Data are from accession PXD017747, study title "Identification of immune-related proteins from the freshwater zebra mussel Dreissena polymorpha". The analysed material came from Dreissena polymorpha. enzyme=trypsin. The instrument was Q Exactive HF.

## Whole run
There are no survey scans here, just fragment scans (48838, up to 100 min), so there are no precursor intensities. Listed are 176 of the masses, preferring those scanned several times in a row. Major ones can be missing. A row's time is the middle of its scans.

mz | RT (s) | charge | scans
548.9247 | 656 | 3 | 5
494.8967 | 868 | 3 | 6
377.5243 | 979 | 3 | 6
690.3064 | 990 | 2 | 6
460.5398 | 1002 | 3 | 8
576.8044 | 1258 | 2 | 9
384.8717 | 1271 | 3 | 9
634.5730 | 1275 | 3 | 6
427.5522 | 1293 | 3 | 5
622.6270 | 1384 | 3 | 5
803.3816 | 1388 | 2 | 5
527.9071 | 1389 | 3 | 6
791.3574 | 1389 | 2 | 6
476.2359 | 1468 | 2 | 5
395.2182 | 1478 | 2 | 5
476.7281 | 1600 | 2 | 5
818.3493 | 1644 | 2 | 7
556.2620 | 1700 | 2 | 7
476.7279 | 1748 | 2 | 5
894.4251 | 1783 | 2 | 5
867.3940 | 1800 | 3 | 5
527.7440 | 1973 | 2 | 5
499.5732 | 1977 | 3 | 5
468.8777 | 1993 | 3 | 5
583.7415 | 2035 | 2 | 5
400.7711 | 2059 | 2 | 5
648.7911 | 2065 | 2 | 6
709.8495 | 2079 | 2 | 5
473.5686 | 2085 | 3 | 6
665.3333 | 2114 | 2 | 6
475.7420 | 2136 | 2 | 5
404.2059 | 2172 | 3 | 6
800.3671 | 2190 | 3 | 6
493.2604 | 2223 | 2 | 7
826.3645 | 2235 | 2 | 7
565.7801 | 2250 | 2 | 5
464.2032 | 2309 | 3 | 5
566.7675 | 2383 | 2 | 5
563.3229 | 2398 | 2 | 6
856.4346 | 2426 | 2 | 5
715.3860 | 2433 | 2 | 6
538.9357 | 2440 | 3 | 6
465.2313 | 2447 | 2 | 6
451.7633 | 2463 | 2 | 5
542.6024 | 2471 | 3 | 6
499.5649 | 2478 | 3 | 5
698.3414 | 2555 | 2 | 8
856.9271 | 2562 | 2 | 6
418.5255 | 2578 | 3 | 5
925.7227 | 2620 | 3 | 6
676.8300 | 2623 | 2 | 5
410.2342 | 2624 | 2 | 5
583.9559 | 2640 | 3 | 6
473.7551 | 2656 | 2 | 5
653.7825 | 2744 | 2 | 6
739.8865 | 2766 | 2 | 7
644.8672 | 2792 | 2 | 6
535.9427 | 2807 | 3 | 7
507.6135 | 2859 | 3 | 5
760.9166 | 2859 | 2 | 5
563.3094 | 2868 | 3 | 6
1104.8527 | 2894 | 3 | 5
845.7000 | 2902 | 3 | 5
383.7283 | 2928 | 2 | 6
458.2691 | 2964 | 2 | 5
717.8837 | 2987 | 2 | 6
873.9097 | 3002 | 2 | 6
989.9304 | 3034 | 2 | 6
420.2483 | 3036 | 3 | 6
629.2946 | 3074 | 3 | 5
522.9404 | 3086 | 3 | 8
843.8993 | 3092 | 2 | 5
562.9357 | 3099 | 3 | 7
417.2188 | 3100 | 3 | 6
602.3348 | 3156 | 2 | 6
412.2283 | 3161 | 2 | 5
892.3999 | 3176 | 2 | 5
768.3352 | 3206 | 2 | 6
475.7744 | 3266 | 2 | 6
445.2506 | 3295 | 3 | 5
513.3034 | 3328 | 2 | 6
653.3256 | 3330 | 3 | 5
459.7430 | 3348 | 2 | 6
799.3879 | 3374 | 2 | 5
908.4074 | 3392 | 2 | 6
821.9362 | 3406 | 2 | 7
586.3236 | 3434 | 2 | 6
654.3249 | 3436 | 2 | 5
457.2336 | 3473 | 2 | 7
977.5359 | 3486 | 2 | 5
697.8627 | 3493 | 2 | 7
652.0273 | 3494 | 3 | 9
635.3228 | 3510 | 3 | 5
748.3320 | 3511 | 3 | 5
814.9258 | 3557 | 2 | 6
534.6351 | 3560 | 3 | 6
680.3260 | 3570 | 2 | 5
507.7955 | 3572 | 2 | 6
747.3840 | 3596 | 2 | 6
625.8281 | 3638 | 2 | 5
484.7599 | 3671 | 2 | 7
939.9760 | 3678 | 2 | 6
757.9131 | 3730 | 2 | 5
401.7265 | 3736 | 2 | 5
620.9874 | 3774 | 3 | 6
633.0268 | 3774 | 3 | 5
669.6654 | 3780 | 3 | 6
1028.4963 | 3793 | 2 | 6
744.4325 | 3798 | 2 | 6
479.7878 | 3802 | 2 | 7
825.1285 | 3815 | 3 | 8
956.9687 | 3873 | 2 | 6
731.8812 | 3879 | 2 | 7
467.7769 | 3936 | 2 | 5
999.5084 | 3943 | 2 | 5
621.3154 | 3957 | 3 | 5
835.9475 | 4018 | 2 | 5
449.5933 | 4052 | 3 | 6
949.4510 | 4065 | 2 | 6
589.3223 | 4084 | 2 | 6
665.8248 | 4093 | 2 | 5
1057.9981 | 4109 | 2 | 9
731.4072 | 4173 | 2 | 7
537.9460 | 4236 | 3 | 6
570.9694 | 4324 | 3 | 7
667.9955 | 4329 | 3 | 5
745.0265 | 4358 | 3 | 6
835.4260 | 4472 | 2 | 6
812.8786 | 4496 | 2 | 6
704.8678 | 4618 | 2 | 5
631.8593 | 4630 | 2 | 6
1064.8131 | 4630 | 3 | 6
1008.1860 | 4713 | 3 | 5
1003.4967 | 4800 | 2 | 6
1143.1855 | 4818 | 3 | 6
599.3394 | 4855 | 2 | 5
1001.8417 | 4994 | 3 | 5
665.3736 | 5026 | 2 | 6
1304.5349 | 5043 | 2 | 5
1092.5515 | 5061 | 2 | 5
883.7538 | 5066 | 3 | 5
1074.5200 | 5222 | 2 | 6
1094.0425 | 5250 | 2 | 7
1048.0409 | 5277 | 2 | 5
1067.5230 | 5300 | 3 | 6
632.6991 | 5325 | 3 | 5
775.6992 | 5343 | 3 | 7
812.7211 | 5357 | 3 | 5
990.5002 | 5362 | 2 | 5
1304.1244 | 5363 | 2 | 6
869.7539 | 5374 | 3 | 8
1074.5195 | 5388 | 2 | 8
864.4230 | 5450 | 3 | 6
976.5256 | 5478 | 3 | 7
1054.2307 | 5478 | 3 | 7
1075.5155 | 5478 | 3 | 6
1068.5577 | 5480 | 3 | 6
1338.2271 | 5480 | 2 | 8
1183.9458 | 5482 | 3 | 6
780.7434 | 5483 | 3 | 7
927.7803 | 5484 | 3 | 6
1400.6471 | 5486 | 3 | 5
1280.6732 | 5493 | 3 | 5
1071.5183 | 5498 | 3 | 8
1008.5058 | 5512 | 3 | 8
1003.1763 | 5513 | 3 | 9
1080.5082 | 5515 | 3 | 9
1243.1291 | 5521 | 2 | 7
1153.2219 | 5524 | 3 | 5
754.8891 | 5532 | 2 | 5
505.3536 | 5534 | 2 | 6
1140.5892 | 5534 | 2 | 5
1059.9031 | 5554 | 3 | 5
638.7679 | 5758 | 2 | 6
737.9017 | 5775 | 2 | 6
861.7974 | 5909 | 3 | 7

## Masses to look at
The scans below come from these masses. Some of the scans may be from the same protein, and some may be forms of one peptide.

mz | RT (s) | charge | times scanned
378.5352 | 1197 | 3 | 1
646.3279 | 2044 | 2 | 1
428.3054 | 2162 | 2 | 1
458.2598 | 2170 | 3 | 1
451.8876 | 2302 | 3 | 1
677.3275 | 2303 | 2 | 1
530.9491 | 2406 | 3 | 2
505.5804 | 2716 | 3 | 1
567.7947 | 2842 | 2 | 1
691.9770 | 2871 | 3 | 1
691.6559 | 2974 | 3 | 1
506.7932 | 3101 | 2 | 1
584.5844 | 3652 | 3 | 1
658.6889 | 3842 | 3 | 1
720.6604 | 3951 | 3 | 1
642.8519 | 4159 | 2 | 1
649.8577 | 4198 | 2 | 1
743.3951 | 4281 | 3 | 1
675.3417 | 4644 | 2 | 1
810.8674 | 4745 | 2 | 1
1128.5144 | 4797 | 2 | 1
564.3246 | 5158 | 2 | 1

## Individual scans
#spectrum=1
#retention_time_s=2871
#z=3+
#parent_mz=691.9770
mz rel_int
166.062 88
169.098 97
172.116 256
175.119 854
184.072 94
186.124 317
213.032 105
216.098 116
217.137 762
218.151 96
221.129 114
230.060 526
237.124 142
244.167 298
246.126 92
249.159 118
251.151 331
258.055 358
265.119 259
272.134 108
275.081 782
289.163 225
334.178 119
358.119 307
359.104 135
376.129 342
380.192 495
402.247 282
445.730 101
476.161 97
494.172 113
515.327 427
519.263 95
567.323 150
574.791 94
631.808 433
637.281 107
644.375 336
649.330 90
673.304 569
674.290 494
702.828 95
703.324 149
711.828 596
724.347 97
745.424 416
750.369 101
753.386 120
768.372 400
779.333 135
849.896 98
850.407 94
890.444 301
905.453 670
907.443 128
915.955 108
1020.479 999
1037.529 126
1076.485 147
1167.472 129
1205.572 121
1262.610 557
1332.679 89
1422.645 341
Assigned peaks: 175.119 is y1 | 186.124 is GK internal | 216.098 is NT internal | 237.124 is TY-CO internal | 258.055 is b2-NH3 | 265.119 is TY internal | 272.134 is y2-NH3 | 275.081 is b2 | 289.163 is y2 | 358.119 is b3-H2O | 359.104 is b3-NH3 | 376.129 is b3 | 402.247 is y3 | 515.327 is y4 | 574.791 is y9²⁺ | 631.808 is y11²⁺ | 644.375 is y5 | 702.828 is y12-H2O²⁺ | 703.324 is y12-NH3²⁺ | 711.828 is y12²⁺ | 745.424 is y6 | 768.372 is y13²⁺ | 849.896 is y14²⁺ | 905.453 is y7 | 1020.479 is y8 | 1262.610 is y11 | 1422.645 is y12
Putative IDs:
* C(+57.02)NTYLC(+57.02)GGKDC(+57.02)TELLNR (99%)
From: Fibrinogen C-terminal domain-containing protein (DPMN_177885, A0A9D4EDV8)

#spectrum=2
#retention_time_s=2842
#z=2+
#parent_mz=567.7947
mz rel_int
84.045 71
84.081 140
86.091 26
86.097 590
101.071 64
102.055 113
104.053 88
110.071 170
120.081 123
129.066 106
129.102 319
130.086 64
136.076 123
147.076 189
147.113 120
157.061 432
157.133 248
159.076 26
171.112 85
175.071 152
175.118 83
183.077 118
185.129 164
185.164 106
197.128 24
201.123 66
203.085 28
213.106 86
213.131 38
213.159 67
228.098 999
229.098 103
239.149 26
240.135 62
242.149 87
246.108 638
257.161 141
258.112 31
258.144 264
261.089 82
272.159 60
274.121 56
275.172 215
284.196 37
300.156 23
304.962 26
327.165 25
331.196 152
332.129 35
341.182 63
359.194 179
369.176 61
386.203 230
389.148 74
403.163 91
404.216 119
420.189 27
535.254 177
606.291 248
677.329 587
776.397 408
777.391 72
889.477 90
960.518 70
Assigned peaks: 84.045 is imm E-H2O | 84.081 is imm K-NH3 | 86.097 is imm L/I | 101.071 is imm Q | 102.055 is imm E | 104.053 is imm M | 129.102 is y1-H2O | 130.086 is y1-NH3 | 147.076 is a2 | 147.113 is y1 | 157.061 is b2-H2O | 157.133 is AL-CO internal | 159.076 is SA internal | 171.112 is VA internal | 175.071 is b2 | 185.129 is AL internal | 185.164 is LV-CO internal | 203.085 is AM internal | 213.159 is LV internal | 228.098 is b3-H2O | 242.149 is VAA internal | 246.108 is b3 | 257.161 is y2-H2O | 258.144 is y2-NH3 | 261.089 is ME internal | 272.159 is SAL internal | 274.121 is AAM internal | 275.172 is y2 | 284.196 is ALV internal | 331.196 is a4 | 332.129 is AME internal | 341.182 is b4-H2O | 359.194 is b4 | 386.203 is y3-H2O | 389.148 is MEQ internal | 403.163 is AAME internal | 404.216 is y3 | 535.254 is y4 | 606.291 is y5 | 677.329 is y6 | 776.397 is y7 | 889.477 is y8 | 960.518 is y9
Putative IDs:
* SSALVAAMEQK (99%)
From: Fibrinogen C-terminal domain-containing protein (DPMN_177885, A0A9D4EDV8)

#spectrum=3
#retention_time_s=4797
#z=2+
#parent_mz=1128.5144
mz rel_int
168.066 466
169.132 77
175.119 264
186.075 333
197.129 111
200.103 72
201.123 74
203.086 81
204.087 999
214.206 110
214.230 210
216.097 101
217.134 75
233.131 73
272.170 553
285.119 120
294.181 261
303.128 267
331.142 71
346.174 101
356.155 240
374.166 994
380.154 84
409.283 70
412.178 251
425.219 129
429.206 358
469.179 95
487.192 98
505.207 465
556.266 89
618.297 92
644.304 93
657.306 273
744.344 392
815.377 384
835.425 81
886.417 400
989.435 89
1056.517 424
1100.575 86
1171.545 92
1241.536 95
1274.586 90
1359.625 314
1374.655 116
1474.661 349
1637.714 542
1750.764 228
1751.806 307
Assigned peaks: 200.103 is QA internal | 203.086 is AM internal | 216.097 is SQ internal | 285.119 is b3-H2O | 294.181 is y2 | 303.128 is b3 | 331.142 is QAM internal | 346.174 is a4 | 356.155 is b4-H2O | 374.166 is b4 | 425.219 is y3 | 487.192 is b5-H2O | 505.207 is b5 | 556.266 is y4 | 618.297 is b6 | 657.306 is y5 | 744.344 is y6 | 815.377 is y7 | 886.417 is y8 | 1056.517 is y10 | 1171.545 is y11 | 1359.625 is y13 | 1474.661 is y14 | 1637.714 is y15
Putative IDs:
* SSQAMIYDSTDGLAASTMMFK as its M+1 isotope (99%)
From: Fibrinogen C-terminal domain-containing protein (DPMN_177885, A0A9D4EDV8)

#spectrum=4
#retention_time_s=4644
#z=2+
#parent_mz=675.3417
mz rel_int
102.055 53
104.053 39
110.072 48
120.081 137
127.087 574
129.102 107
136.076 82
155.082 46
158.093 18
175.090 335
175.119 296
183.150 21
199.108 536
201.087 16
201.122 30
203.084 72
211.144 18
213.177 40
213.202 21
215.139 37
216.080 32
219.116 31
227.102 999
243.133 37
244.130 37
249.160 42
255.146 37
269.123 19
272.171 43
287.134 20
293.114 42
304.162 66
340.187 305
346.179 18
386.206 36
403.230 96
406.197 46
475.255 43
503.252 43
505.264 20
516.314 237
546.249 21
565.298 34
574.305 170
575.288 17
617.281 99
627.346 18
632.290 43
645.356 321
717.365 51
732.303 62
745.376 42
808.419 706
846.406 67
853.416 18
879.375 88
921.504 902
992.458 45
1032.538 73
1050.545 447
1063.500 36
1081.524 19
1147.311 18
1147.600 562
Assigned peaks: 102.055 is imm E | 104.053 is imm M | 136.076 is imm Y | 158.093 is y1-NH3 | 175.090 is a2 | 175.119 is y1 | 199.108 is PE-CO internal | 203.084 is b2 | 215.139 is EL-CO internal | 227.102 is PE internal | 243.133 is EL internal | 287.134 is y2-NH3 | 293.114 is YE internal | 304.162 is y2 | 340.187 is PEL internal | 386.206 is y3-NH3 | 403.230 is y3 | 406.197 is ELY internal | 503.252 is PELY internal | 505.264 is YELV internal | 516.314 is y4 | 565.298 is y9-H2O²⁺ | 574.305 is y9²⁺ | 627.346 is y5-H2O | 632.290 is PELYE internal | 645.356 is y5 | 745.376 is PELYEL internal | 808.419 is y6 | 921.504 is y7 | 1032.538 is y8-H2O | 1050.545 is y8 | 1147.600 is y9
Putative IDs:
* AMPELYELVER (99%)
From: alpha-L-fucosidase (DPMN_150076, A0A9D4J5Y6)
Likely also present: M(+15.99)VVTGAAAEIALFDAC(+57.02)NPR/3 at m/z 674.67, with 272.171 is y2 | 346.179 is b3 | 546.249 is y4 | 575.288 is b6 | 617.281 is y5 | 717.365 is b8 | 846.406 is b9 | 879.375 is y7 | 992.458 is y8 | 1063.500 is y9

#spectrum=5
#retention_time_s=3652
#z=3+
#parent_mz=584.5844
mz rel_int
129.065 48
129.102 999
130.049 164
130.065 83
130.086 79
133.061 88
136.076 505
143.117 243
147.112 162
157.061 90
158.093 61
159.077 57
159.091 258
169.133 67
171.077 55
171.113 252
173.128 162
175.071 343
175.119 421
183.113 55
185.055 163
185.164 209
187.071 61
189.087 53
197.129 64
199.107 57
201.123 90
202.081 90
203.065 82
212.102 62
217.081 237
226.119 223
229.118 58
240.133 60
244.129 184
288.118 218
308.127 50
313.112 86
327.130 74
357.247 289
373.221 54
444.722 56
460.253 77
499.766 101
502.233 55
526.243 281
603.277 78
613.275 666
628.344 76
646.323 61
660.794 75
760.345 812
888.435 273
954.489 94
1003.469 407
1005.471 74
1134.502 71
Assigned peaks: 136.076 is imm Y | 158.093 is y1-NH3 | 159.077 is DA-CO internal | 175.071 is a2 | 175.119 is y1 | 185.055 is b2-H2O | 187.071 is DA internal | 189.087 is TD-CO internal | 203.065 is b2 | 217.081 is TD internal | 244.129 is DK internal | 288.118 is TDA internal | 313.112 is b3-H2O | 444.722 is y7²⁺ | 502.233 is y8²⁺ | 526.243 is y4 | 603.277 is y10²⁺ | 613.275 is y5 | 660.794 is y11²⁺ | 760.345 is y6 | 888.435 is y7 | 1003.469 is y8 | 1134.502 is y9
Putative IDs:
* DSQTDAMDKFSGYMR (99%)
From: Sphingomyelin phosphodiesterase (DPMN_009325, A0A9D4RXY7)

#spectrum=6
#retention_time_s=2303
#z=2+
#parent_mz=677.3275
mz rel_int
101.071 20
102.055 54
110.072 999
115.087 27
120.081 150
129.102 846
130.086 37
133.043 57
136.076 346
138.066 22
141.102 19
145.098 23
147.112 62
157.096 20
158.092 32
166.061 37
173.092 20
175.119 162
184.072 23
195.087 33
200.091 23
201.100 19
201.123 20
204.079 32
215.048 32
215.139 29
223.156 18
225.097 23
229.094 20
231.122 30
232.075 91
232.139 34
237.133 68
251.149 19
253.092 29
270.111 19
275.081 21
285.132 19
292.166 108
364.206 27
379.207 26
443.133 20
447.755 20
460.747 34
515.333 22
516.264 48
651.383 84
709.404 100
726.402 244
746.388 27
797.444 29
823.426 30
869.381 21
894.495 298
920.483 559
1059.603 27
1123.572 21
Assigned peaks: 110.072 is imm H | 120.081 is imm F | 133.043 is imm C(cam) | 158.092 is y1-NH3 | 175.119 is y1 | 204.079 is a2 | 223.156 is LH-CO internal | 229.094 is NN internal | 232.075 is b2 | 232.139 is y2 | 251.149 is LH internal | 275.081 is C(+57.02)N internal | 285.132 is HF internal | 379.207 is y3 | 443.133 is b4-NH3 | 447.755 is y8²⁺ | 516.264 is y4 | 726.402 is y6 | 797.444 is y7 | 894.495 is y8
Putative IDs:
* AC(+57.02)NNPAPLHFGR (99%)
From: a variant or close relative of Fibrinogen C-terminal domain-containing protein (DPMN_177885, A0A9D4EDV8)

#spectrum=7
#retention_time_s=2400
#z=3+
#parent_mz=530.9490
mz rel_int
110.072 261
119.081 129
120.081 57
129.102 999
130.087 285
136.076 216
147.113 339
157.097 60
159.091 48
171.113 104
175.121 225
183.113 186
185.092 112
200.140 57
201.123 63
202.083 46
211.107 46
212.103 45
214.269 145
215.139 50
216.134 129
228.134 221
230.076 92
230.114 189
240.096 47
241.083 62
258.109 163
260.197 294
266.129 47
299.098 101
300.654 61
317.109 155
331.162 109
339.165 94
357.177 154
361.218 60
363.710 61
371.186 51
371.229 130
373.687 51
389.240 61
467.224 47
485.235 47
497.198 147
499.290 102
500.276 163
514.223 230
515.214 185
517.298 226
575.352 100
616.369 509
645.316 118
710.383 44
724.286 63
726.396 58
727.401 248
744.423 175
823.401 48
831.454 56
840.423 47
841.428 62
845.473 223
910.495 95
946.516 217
Assigned peaks: 129.102 is y1-H2O | 130.087 is y1-NH3 | 147.113 is y1 | 183.113 is SI-H2O internal | 200.140 is QV-CO internal | 201.123 is SI internal | 202.083 is NS internal | 212.103 is TQ-H2O internal | 215.139 is IT internal | 216.134 is b2 | 228.134 is QV internal | 230.076 is DN internal | 230.114 is TQ internal | 258.109 is b5-NH3²⁺ | 260.197 is y2 | 299.098 is DNS-H2O internal | 317.109 is DNS internal | 331.162 is b3 | 339.165 is VQE-H2O internal | 357.177 is VQE internal | 363.710 is y6-H2O²⁺ | 371.229 is y3-H2O | 373.687 is b7²⁺ | 389.240 is y3 | 485.235 is QVQE internal | 499.290 is y4-H2O | 500.276 is y4-NH3 | 514.223 is b5-H2O | 515.214 is b5-NH3 | 517.298 is y4 | 616.369 is y5 | 645.316 is b6 | 727.401 is y6-NH3 | 744.423 is y6 | 845.473 is y7 | 946.516 is y8
Putative IDs:
* SKDNSITTQVQELK (99%)
From: Fibrinogen C-terminal domain-containing protein (DPMN_177885, A0A9D4EDV8)

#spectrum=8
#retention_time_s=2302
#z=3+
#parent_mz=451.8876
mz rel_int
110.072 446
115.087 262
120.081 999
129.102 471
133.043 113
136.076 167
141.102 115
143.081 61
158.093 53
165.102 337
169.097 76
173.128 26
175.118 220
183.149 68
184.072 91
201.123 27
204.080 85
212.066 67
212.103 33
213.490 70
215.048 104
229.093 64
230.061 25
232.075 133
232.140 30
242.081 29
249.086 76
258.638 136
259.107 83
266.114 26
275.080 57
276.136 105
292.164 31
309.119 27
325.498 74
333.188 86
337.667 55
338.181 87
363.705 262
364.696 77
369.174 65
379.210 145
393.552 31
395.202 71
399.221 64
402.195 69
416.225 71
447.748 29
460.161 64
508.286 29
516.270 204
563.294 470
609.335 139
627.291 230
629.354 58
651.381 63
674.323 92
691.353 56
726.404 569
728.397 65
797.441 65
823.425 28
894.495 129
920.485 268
The same neutral mass as scan 6, in a different charge state and at about the same time. Shared peaks include scan 6's y1, y2, y3, y4, y6, y7, y8 and y8²⁺.
Assigned peaks: 110.072 is imm H | 120.081 is imm F | 133.043 is imm C(cam) | 141.102 is PA-CO internal | 158.093 is y1-NH3 | 169.097 is PA internal | 175.118 is y1 | 204.080 is a2 | 212.103 is NP internal | 229.093 is NN internal | 232.075 is b2 | 232.140 is y2 | 258.638 is y4²⁺ | 275.080 is C(+57.02)N internal | 363.705 is y6²⁺ | 379.210 is y3 | 399.221 is y7²⁺ | 447.748 is y8²⁺ | 460.161 is b4 | 516.270 is y4 | 629.354 is y5 | 726.404 is y6 | 797.441 is y7 | 894.495 is y8
Putative IDs:
* AC(+57.02)NNPAPLHFGR (99%)
From: a variant or close relative of Fibrinogen C-terminal domain-containing protein (DPMN_177885, A0A9D4EDV8)

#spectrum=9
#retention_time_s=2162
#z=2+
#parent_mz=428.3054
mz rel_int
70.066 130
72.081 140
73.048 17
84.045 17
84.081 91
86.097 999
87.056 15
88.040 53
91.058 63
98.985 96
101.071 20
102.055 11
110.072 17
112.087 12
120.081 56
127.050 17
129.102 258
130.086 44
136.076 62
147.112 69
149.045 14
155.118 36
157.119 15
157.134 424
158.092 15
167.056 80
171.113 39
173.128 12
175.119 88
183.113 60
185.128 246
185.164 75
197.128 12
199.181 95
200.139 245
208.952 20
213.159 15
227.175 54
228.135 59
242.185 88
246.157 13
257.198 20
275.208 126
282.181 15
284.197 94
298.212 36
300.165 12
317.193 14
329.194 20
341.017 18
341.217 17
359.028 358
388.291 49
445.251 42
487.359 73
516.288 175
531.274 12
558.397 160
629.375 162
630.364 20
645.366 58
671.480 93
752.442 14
Assigned peaks: 72.081 is imm V | 84.081 is imm K-NH3 | 86.097 is imm L/I | 129.102 is y1-H2O | 130.086 is y1-NH3 | 147.112 is y1 | 157.134 is a2 | 171.113 is AV internal | 185.128 is b2 | 185.164 is VI-CO internal | 199.181 is LI-CO internal | 213.159 is VI internal | 227.175 is LI internal | 242.185 is IK internal | 257.198 is y2-H2O | 275.208 is y2 | 284.197 is IAV internal | 298.212 is b3 | 388.291 is y3 | 487.359 is y4 | 558.397 is y5 | 671.480 is y6
Putative IDs:
* ALIAVIKK (99%)
From: Fibrinogen C-terminal domain-containing protein (DPMN_177885, A0A9D4EDV8)

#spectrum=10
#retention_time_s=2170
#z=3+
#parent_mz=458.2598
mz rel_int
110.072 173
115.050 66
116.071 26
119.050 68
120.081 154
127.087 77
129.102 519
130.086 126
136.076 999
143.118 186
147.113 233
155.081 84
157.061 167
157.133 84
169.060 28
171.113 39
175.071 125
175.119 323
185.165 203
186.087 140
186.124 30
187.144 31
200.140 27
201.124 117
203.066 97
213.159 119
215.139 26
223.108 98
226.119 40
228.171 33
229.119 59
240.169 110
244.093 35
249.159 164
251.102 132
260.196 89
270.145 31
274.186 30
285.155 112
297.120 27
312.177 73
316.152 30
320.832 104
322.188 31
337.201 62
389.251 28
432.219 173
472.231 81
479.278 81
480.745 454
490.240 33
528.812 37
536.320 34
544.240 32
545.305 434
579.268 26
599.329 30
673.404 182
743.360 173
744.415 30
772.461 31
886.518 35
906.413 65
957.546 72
Assigned peaks: 175.071 is a2 | 175.119 is y1 | 203.066 is b2 | 274.186 is y2 | 285.155 is VAN internal | 316.152 is b3 | 337.201 is y6²⁺ | 479.278 is y9²⁺ | 528.812 is y10²⁺ | 545.305 is y5 | 599.329 is b12²⁺ | 673.404 is y6 | 772.461 is y7 | 886.518 is y8 | 957.546 is y9
Putative IDs:
* SDLVANVKPSSVR as its M+1 isotope (99%)
From: Uncharacterized protein (DPMN_059409, A0A9D4C424)

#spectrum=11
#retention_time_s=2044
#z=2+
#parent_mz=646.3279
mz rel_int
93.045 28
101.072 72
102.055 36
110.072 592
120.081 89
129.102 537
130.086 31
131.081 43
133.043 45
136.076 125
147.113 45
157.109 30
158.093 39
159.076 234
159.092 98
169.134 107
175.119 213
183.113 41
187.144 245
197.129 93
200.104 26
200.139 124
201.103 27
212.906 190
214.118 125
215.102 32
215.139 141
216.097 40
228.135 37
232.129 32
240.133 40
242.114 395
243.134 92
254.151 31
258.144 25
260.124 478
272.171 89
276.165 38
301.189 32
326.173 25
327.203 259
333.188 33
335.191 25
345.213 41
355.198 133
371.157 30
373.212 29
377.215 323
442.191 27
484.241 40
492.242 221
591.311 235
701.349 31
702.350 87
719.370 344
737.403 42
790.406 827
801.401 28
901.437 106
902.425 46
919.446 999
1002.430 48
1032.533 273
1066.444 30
Assigned peaks: 101.072 is imm Q | 102.055 is imm E | 131.081 is a2 | 157.109 is y1-H2O | 158.093 is y1-NH3 | 159.076 is b2 | 175.119 is y1 | 187.144 is TI-CO internal | 197.129 is TI-H2O internal | 200.104 is AQ internal | 200.139 is QV-CO internal | 215.102 is VD internal | 215.139 is TI internal | 228.135 is QV internal | 232.129 is a3 | 242.114 is b3-H2O | 243.134 is IE internal | 260.124 is b3 | 276.165 is y2 | 345.213 is a4 | 355.198 is b4-H2O | 373.212 is b4 | 377.215 is y3 | 484.241 is b5-H2O | 492.242 is y4 | 591.311 is y5 | 701.349 is b7 | 702.350 is y6-NH3 | 719.370 is y6 | 790.406 is y7 | 901.437 is y8-H2O | 902.425 is y8-NH3 | 919.446 is y8 | 1032.533 is y9
Putative IDs:
* TGTIEAQVDTTR (99%)
From: Fibrinogen C-terminal domain-containing protein (DPMN_177885, A0A9D4EDV8)

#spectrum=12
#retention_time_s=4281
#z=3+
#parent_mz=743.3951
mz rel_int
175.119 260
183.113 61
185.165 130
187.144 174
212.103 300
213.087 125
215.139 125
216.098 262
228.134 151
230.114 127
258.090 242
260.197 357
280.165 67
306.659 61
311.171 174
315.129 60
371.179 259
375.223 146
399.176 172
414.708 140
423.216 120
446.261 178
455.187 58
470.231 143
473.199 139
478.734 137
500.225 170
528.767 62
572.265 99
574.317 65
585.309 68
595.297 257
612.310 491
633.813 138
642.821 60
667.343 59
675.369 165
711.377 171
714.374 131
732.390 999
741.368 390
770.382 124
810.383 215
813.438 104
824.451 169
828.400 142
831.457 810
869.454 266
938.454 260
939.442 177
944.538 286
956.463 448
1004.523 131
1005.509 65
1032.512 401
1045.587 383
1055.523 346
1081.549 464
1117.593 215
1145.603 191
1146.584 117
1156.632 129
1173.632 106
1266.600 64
Assigned peaks: 187.144 is TL-CO internal | 212.103 is QT-H2O internal | 215.139 is TL internal | 216.098 is QS internal | 228.134 is QV internal | 230.114 is QT internal | 260.197 is y2 | 315.129 is QAD internal | 371.179 is a3 | 375.223 is y3 | 399.176 is b3 | 414.708 is b7²⁺ | 446.261 is y4 | 478.734 is b8²⁺ | 500.225 is b4 | 574.317 is y5 | 595.297 is b5-H2O | 633.813 is b11-H2O²⁺ | 642.821 is b11²⁺ | 675.369 is y6 | 714.374 is y7-H2O | 732.390 is y7 | 741.368 is b6 | 810.383 is b7-H2O | 813.438 is y8-H2O | 828.400 is b7 | 831.457 is y8 | 938.454 is b8-H2O | 939.442 is b8-NH3 | 944.538 is y9 | 956.463 is b8 | 1032.512 is b19-H2O²⁺ | 1045.587 is y10 | 1055.523 is b9 | 1156.632 is y11-NH3 | 1173.632 is y11 | 1266.600 is b11-H2O
Putative IDs:
* NFHTLQSQVQTLVGTQADLK (99%)
From: Fibrinogen C-terminal domain-containing protein (DPMN_177885, A0A9D4EDV8)
Likely also present: NGAREEIVYIPC(+57.02)IVPPQDR/3 at m/z 742.72, with 175.119 is y1 | 612.310 is y5 | 711.377 is y6 | 770.382 is b7 | 1081.549 is y9

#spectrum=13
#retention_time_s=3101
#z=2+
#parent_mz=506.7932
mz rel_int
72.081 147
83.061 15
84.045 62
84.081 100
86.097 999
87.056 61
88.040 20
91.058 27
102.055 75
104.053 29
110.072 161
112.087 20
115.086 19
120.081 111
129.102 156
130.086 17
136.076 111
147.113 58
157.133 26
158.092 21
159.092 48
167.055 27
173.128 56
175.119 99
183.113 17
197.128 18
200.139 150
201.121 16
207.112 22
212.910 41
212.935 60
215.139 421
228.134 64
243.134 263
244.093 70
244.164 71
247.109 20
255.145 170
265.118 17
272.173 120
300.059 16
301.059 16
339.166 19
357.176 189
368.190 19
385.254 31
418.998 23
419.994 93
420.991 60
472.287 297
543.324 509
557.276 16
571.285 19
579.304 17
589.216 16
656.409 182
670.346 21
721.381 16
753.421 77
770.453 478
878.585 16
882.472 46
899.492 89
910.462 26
Assigned peaks: 84.045 is imm E-H2O | 86.097 is imm L/I | 87.056 is imm N | 102.055 is imm E | 112.087 is imm R-NH3 | 158.092 is y1-NH3 | 173.128 is SL-CO internal | 175.119 is y1 | 183.113 is SL-H2O internal | 201.121 is SL internal | 215.139 is a2 | 228.134 is y4-NH3²⁺ | 243.134 is b2 | 244.093 is EN internal | 255.145 is y2-NH3 | 272.173 is y2 | 339.166 is b3-H2O | 357.176 is b3 | 385.254 is y3 | 472.287 is y4 | 543.324 is y5 | 656.409 is y6 | 753.421 is y7-NH3 | 770.453 is y7 | 882.472 is y8-NH3 | 899.492 is y8
Putative IDs:
* LENLASLPR (99%)
From: alpha-L-fucosidase (DPMN_150076, A0A9D4J5Y6)

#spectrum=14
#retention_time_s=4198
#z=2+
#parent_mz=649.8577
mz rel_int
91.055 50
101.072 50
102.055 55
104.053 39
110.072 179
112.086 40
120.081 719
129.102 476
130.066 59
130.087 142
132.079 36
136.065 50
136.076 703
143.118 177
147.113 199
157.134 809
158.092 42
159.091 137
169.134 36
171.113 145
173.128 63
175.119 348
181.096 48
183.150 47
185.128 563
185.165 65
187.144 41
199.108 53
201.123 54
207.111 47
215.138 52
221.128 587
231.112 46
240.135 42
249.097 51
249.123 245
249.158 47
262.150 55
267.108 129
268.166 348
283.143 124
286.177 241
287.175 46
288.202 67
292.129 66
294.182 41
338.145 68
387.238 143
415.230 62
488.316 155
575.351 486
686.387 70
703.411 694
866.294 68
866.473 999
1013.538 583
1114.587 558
Assigned peaks: 101.072 is imm Q | 112.086 is imm R-NH3 | 120.081 is imm F | 136.076 is imm Y | 157.134 is a2 | 158.092 is y1-NH3 | 173.128 is SI-CO internal | 175.119 is y1 | 185.128 is b2 | 187.144 is LT-CO internal | 201.123 is SI internal | 215.138 is LT internal | 221.128 is TF-CO internal | 231.112 is TF-H2O internal | 249.123 is TF internal | 268.166 is b3-H2O | 286.177 is b3 | 288.202 is y2 | 292.129 is YQ internal | 415.230 is b4-H2O | 488.316 is y4 | 575.351 is y5 | 686.387 is y6-NH3 | 703.411 is y6 | 866.473 is y7 | 1013.538 is y8 | 1114.587 is y9
Putative IDs:
* ALTFYQSSILR (99%)
From: a variant or close relative of Uncharacterized protein (DPMN_059409, A0A9D4C424)

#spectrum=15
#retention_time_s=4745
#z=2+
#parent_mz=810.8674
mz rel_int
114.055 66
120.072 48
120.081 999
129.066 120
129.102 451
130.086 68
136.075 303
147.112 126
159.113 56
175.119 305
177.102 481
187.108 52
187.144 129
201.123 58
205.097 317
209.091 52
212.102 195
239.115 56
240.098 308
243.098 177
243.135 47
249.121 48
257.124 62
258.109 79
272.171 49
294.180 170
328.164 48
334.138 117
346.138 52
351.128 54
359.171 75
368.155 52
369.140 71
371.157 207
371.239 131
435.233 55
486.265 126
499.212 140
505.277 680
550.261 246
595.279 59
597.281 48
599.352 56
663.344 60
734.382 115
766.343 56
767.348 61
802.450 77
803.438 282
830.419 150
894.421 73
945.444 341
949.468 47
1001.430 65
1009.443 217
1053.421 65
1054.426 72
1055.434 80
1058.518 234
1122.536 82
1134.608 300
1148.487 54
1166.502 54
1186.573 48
Assigned peaks: 114.055 is b1 | 175.119 is y1 | 243.098 is b2 | 371.157 is b3 | 371.239 is y3-CH4SO | 435.233 is y3 | 486.265 is y4-CH4SO | 499.212 is b4 | 550.261 is y4 | 595.279 is b5-NH3 | 599.352 is y5-CH4SO | 663.344 is y5 | 734.382 is y6 | 830.419 is y7-CH4SO | 894.421 is y7 | 945.444 is y8-CH4SO | 1009.443 is y8 | 1122.536 is y9
Putative IDs:
* (+42.01)-AEQQLDC(+57.02)ALDLM(+15.99)R (90%)
From: F-actin-capping protein subunit beta (DPMN_120165, A0A9D4GMS8)

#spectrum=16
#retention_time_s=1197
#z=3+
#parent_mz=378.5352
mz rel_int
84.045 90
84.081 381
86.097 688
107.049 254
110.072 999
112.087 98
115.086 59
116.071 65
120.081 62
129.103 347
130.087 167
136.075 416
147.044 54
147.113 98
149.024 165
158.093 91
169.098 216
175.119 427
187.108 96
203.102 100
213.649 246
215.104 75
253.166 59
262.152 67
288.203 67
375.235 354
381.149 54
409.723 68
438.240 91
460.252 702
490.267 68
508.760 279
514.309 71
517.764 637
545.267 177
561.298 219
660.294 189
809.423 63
Assigned peaks: 86.097 is imm L/I | 112.087 is imm R-NH3 | 158.093 is y1-NH3 | 175.119 is y1 | 187.108 is a2 | 203.102 is TT internal | 215.104 is b2 | 262.152 is y2 | 375.235 is y3 | 409.723 is y7²⁺ | 460.252 is y8²⁺ | 490.267 is y4 | 508.760 is y9-H2O²⁺ | 517.764 is y9²⁺ | 561.298 is y5
Putative IDs:
* VDTTRADISR (99%)
From: Fibrinogen C-terminal domain-containing protein (DPMN_177885, A0A9D4EDV8)

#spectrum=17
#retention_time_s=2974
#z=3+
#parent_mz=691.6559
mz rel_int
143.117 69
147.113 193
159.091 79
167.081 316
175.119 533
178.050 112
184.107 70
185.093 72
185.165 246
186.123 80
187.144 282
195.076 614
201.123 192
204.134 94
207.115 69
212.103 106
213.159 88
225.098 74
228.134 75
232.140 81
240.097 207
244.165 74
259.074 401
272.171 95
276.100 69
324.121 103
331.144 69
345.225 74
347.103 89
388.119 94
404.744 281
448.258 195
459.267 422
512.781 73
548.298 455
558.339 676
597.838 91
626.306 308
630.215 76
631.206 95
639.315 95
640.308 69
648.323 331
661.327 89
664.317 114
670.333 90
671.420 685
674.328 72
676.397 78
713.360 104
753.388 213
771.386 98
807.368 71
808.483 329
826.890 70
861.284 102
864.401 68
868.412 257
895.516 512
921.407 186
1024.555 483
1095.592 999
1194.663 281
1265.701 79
Assigned peaks: 175.119 is y1 | 185.165 is LV-CO internal | 212.103 is b2-CH4SO | 213.159 is LV internal | 225.098 is SH internal | 228.134 is NI internal | 232.140 is y2 | 259.074 is b2-NH3 | 276.100 is b2 | 331.144 is C(+57.02)AV internal | 345.225 is y3 | 347.103 is DC(+57.02)A internal | 388.119 is b3-NH3 | 404.744 is y7²⁺ | 448.258 is y8²⁺ | 459.267 is y4 | 512.781 is y9²⁺ | 548.298 is y10²⁺ | 558.339 is y5 | 597.838 is y11²⁺ | 630.215 is b5-H2O | 631.206 is b5-NH3 | 671.420 is y6 | 713.360 is y13²⁺ | 808.483 is y7 | 861.284 is b7-H2O | 895.516 is y8 | 921.407 is b16²⁺ | 1024.555 is y9 | 1095.592 is y10 | 1194.663 is y11 | 1265.701 is y12
Putative IDs:
* QM(+15.99)EQDC(+57.02)AVAESHLVNIGR (99%)
From: F-actin-capping protein subunit beta (DPMN_120165, A0A9D4GMS8)

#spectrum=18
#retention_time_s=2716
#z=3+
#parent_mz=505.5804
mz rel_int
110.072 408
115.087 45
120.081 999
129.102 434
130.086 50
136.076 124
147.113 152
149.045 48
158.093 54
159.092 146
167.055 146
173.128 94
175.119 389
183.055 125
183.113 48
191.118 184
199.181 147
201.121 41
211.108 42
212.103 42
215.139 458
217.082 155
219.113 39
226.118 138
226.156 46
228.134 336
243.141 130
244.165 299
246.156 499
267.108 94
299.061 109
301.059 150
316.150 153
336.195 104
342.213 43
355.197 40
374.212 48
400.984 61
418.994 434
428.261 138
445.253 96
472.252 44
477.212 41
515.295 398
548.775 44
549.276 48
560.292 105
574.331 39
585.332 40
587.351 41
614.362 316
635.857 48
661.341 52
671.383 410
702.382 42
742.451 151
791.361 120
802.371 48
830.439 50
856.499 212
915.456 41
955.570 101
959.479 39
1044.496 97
Assigned peaks: 110.072 is imm H | 120.081 is imm F | 158.093 is y1-NH3 | 175.119 is y1 | 191.118 is a2 | 219.113 is b2 | 246.156 is y2 | 548.775 is y9²⁺ | 549.276 is y9²⁺ iso1 | 587.351 is y5 | 702.382 is y6 | 830.439 is y7 | 959.479 is y8
Putative IDs:
* FAAEHEQDILDAR (99%)
From: Sphingomyelin phosphodiesterase (DPMN_009325, A0A9D4RXY7)
Likely also present: LETDVVNKVSPVGR/3 at m/z 504.95, with 428.261 is y4 | 515.295 is y5 | 614.362 is y6 | 856.499 is y8 | 955.570 is y9

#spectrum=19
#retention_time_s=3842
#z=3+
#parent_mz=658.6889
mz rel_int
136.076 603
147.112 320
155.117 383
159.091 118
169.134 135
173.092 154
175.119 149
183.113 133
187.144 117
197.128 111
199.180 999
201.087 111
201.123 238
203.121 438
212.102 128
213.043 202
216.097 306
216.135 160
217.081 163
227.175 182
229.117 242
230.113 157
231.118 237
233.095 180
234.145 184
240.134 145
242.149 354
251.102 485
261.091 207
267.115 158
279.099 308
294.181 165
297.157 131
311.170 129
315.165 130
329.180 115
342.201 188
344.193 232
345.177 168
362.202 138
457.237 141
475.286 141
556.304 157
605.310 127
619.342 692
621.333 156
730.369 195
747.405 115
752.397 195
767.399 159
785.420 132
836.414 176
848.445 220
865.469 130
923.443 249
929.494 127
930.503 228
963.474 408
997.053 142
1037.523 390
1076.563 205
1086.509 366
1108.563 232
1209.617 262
Assigned peaks: 147.112 is y1 | 173.092 is y3-NH3²⁺ | 216.135 is y2-H2O | 234.145 is y2 | 242.149 is b2 | 297.157 is SQV-H2O internal | 311.170 is b3-H2O | 315.165 is SQV internal | 329.180 is b3 | 344.193 is y3-H2O | 345.177 is y3-NH3 | 362.202 is y3 | 457.237 is b4 | 475.286 is y4 | 556.304 is b5 | 619.342 is y6 | 730.369 is y7-NH3 | 747.405 is y7 | 767.399 is b7-H2O | 785.420 is b7 | 848.445 is y8 | 963.474 is y9 | 1076.563 is y10
Putative IDs:
* LQSQVQTLIDTQGSLQSK (99%)
From: Fibrinogen C-terminal domain-containing protein (DPMN_177885, A0A9D4EDV8)
Likely also present: LIDYMETAGDIDQSKFK/3 at m/z 658.66, with 227.175 is b2 | 294.181 is y2 | 342.201 is b3 | 752.397 is y6 | 1037.523 is y9 | 1108.563 is y10

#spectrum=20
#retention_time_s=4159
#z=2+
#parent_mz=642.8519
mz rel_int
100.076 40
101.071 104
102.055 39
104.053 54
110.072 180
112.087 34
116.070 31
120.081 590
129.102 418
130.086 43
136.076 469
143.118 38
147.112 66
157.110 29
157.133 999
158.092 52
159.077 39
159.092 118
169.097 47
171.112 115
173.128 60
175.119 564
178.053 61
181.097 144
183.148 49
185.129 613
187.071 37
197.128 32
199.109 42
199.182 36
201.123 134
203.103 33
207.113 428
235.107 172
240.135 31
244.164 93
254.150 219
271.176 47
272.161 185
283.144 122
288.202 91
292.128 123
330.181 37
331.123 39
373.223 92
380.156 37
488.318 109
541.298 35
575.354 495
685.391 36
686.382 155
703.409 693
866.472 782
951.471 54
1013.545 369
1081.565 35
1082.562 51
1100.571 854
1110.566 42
Assigned peaks: 101.071 is imm Q | 112.087 is imm R-NH3 | 120.081 is imm F | 136.076 is imm Y | 157.110 is y1-H2O | 157.133 is a2 | 158.092 is y1-NH3 | 173.128 is LS-CO internal | 175.119 is y1 | 185.129 is b2 | 201.123 is LS internal | 207.113 is SF-CO internal | 235.107 is SF internal | 244.164 is a3 | 254.150 is b3-H2O | 271.176 is y2-NH3 | 272.161 is b3 | 288.202 is y2 | 292.128 is YQ internal | 488.318 is y4 | 575.354 is y5 | 685.391 is y6-H2O | 686.382 is y6-NH3 | 703.409 is y6 | 866.472 is y7 | 1013.545 is y8 | 1082.562 is y9-H2O | 1100.571 is y9
Putative IDs:
* ALSFYQSSILR (99%)
From: Uncharacterized protein (DPMN_059409, A0A9D4C424)

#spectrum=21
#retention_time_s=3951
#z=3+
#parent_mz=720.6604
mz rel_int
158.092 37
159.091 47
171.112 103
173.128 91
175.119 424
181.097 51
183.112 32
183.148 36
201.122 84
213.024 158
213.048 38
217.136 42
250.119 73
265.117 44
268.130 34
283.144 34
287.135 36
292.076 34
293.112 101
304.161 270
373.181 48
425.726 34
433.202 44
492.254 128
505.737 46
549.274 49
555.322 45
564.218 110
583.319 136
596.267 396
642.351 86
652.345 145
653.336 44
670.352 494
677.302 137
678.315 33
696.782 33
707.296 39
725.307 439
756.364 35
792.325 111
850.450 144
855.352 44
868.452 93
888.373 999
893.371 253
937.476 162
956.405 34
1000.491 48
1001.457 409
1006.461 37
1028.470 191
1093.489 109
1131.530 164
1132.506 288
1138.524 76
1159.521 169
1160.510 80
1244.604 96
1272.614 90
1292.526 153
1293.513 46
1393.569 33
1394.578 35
Assigned peaks: 158.092 is y1-NH3 | 173.128 is LS-CO internal | 175.119 is y1 | 183.112 is LS-H2O internal | 201.122 is LS internal | 265.117 is YE-CO internal | 287.135 is y2-NH3 | 292.076 is C(+57.02)M internal | 293.112 is YE internal | 304.161 is y2 | 373.181 is b3 | 425.726 is b8-H2O²⁺ | 433.202 is y3 | 505.737 is b9-H2O²⁺ | 555.322 is a5 | 583.319 is b5 | 596.267 is y4 | 652.345 is b6-H2O | 670.352 is b6 | 707.296 is y5-H2O | 725.307 is y5 | 868.452 is b8 | 888.373 is y6 | 1001.457 is y7 | 1131.530 is a10 | 1132.506 is y8 | 1159.521 is b10 | 1244.604 is a11 | 1272.614 is b11 | 1292.526 is y9 | 1393.569 is y10 | 1394.578 is y10 iso1
Putative IDs:
* SREPLSPTC(+57.02)MLYEYEER (99%)
From: C1q domain-containing protein (DPMN_133726, A0A9D4FYG7)

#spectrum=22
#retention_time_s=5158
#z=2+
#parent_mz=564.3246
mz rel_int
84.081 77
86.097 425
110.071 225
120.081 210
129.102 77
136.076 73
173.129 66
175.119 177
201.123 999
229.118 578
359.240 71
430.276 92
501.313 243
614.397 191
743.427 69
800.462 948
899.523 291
Assigned peaks: 86.097 is imm L/I | 175.119 is y1 | 201.123 is a2 | 229.118 is b2 | 359.240 is y3 | 430.276 is y4 | 501.313 is y5 | 614.397 is y6 | 800.462 is y8 | 899.523 is y9
Putative IDs:
* DLVGELAAAIR (99%)
From: alpha-L-fucosidase (DPMN_150076, A0A9D4J5Y6)

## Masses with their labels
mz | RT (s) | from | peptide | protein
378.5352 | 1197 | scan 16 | VDTTRADISR | Fibrinogen C-terminal domain-containing protein (A0A9D4EDV8)
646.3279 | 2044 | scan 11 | TGTIEAQVDTTR | Fibrinogen C-terminal domain-containing protein (A0A9D4EDV8)
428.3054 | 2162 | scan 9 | ALIAVIKK | Fibrinogen C-terminal domain-containing protein (A0A9D4EDV8)
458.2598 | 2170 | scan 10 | SDLVANVKPSSVR as its M+1 isotope | Uncharacterized protein (A0A9D4C424)
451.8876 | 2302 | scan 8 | AC(+57.02)NNPAPLHFGR | a variant or close relative of Fibrinogen C-terminal domain-containing protein (A0A9D4EDV8)
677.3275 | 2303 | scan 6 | AC(+57.02)NNPAPLHFGR | a variant or close relative of Fibrinogen C-terminal domain-containing protein (A0A9D4EDV8)
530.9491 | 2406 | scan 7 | SKDNSITTQVQELK | Fibrinogen C-terminal domain-containing protein (A0A9D4EDV8)
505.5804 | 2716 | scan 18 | FAAEHEQDILDAR | Sphingomyelin phosphodiesterase (A0A9D4RXY7)
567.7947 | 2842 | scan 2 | SSALVAAMEQK | Fibrinogen C-terminal domain-containing protein (A0A9D4EDV8)
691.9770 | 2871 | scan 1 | C(+57.02)NTYLC(+57.02)GGKDC(+57.02)TELLNR | Fibrinogen C-terminal domain-containing protein (A0A9D4EDV8)
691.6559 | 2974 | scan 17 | QM(+15.99)EQDC(+57.02)AVAESHLVNIGR | F-actin-capping protein subunit beta (A0A9D4GMS8)
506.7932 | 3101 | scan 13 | LENLASLPR | alpha-L-fucosidase (A0A9D4J5Y6)
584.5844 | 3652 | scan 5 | DSQTDAMDKFSGYMR | Sphingomyelin phosphodiesterase (A0A9D4RXY7)
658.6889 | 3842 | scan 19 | LQSQVQTLIDTQGSLQSK | Fibrinogen C-terminal domain-containing protein (A0A9D4EDV8)
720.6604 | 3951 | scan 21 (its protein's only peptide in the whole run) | SREPLSPTC(+57.02)MLYEYEER | C1q domain-containing protein (A0A9D4FYG7) (rests on one peptide)
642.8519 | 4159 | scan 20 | ALSFYQSSILR | Uncharacterized protein (A0A9D4C424)
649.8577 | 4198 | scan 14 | ALTFYQSSILR | a variant or close relative of Uncharacterized protein (A0A9D4C424)
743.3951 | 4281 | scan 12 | NFHTLQSQVQTLVGTQADLK | Fibrinogen C-terminal domain-containing protein (A0A9D4EDV8)
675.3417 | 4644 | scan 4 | AMPELYELVER | alpha-L-fucosidase (A0A9D4J5Y6)
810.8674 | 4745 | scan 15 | (+42.01)-AEQQLDC(+57.02)ALDLM(+15.99)R | F-actin-capping protein subunit beta (A0A9D4GMS8)
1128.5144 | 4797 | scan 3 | SSQAMIYDSTDGLAASTMMFK as its M+1 isotope | Fibrinogen C-terminal domain-containing protein (A0A9D4EDV8)
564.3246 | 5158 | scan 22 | DLVGELAAAIR | alpha-L-fucosidase (A0A9D4J5Y6)

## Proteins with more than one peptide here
- Scans 1, 2, 3, 6, 7, 8, 9, 11, 12, 16 and 19: 10 peptides of Fibrinogen C-terminal domain-containing protein (DPMN_177885, A0A9D4EDV8) or of its close relatives.
- Scans 4, 13 and 22: 3 peptides of alpha-L-fucosidase (DPMN_150076, A0A9D4J5Y6). These scans cover residues 133-143, 182-192 and 439-447 of its 454 residues.
- Scans 5 and 18: 2 peptides of Sphingomyelin phosphodiesterase (DPMN_009325, A0A9D4RXY7). These scans cover residues 71-83 and 304-318 of its 621 residues.
- Scans 10, 14 and 20: 3 peptides of Uncharacterized protein (DPMN_059409, A0A9D4C424) or of its close relatives.
- Scans 15 and 17: 2 peptides of F-actin-capping protein subunit beta (DPMN_120165, A0A9D4GMS8). These scans cover residues 2-14 and 196-213 of its 271 residues.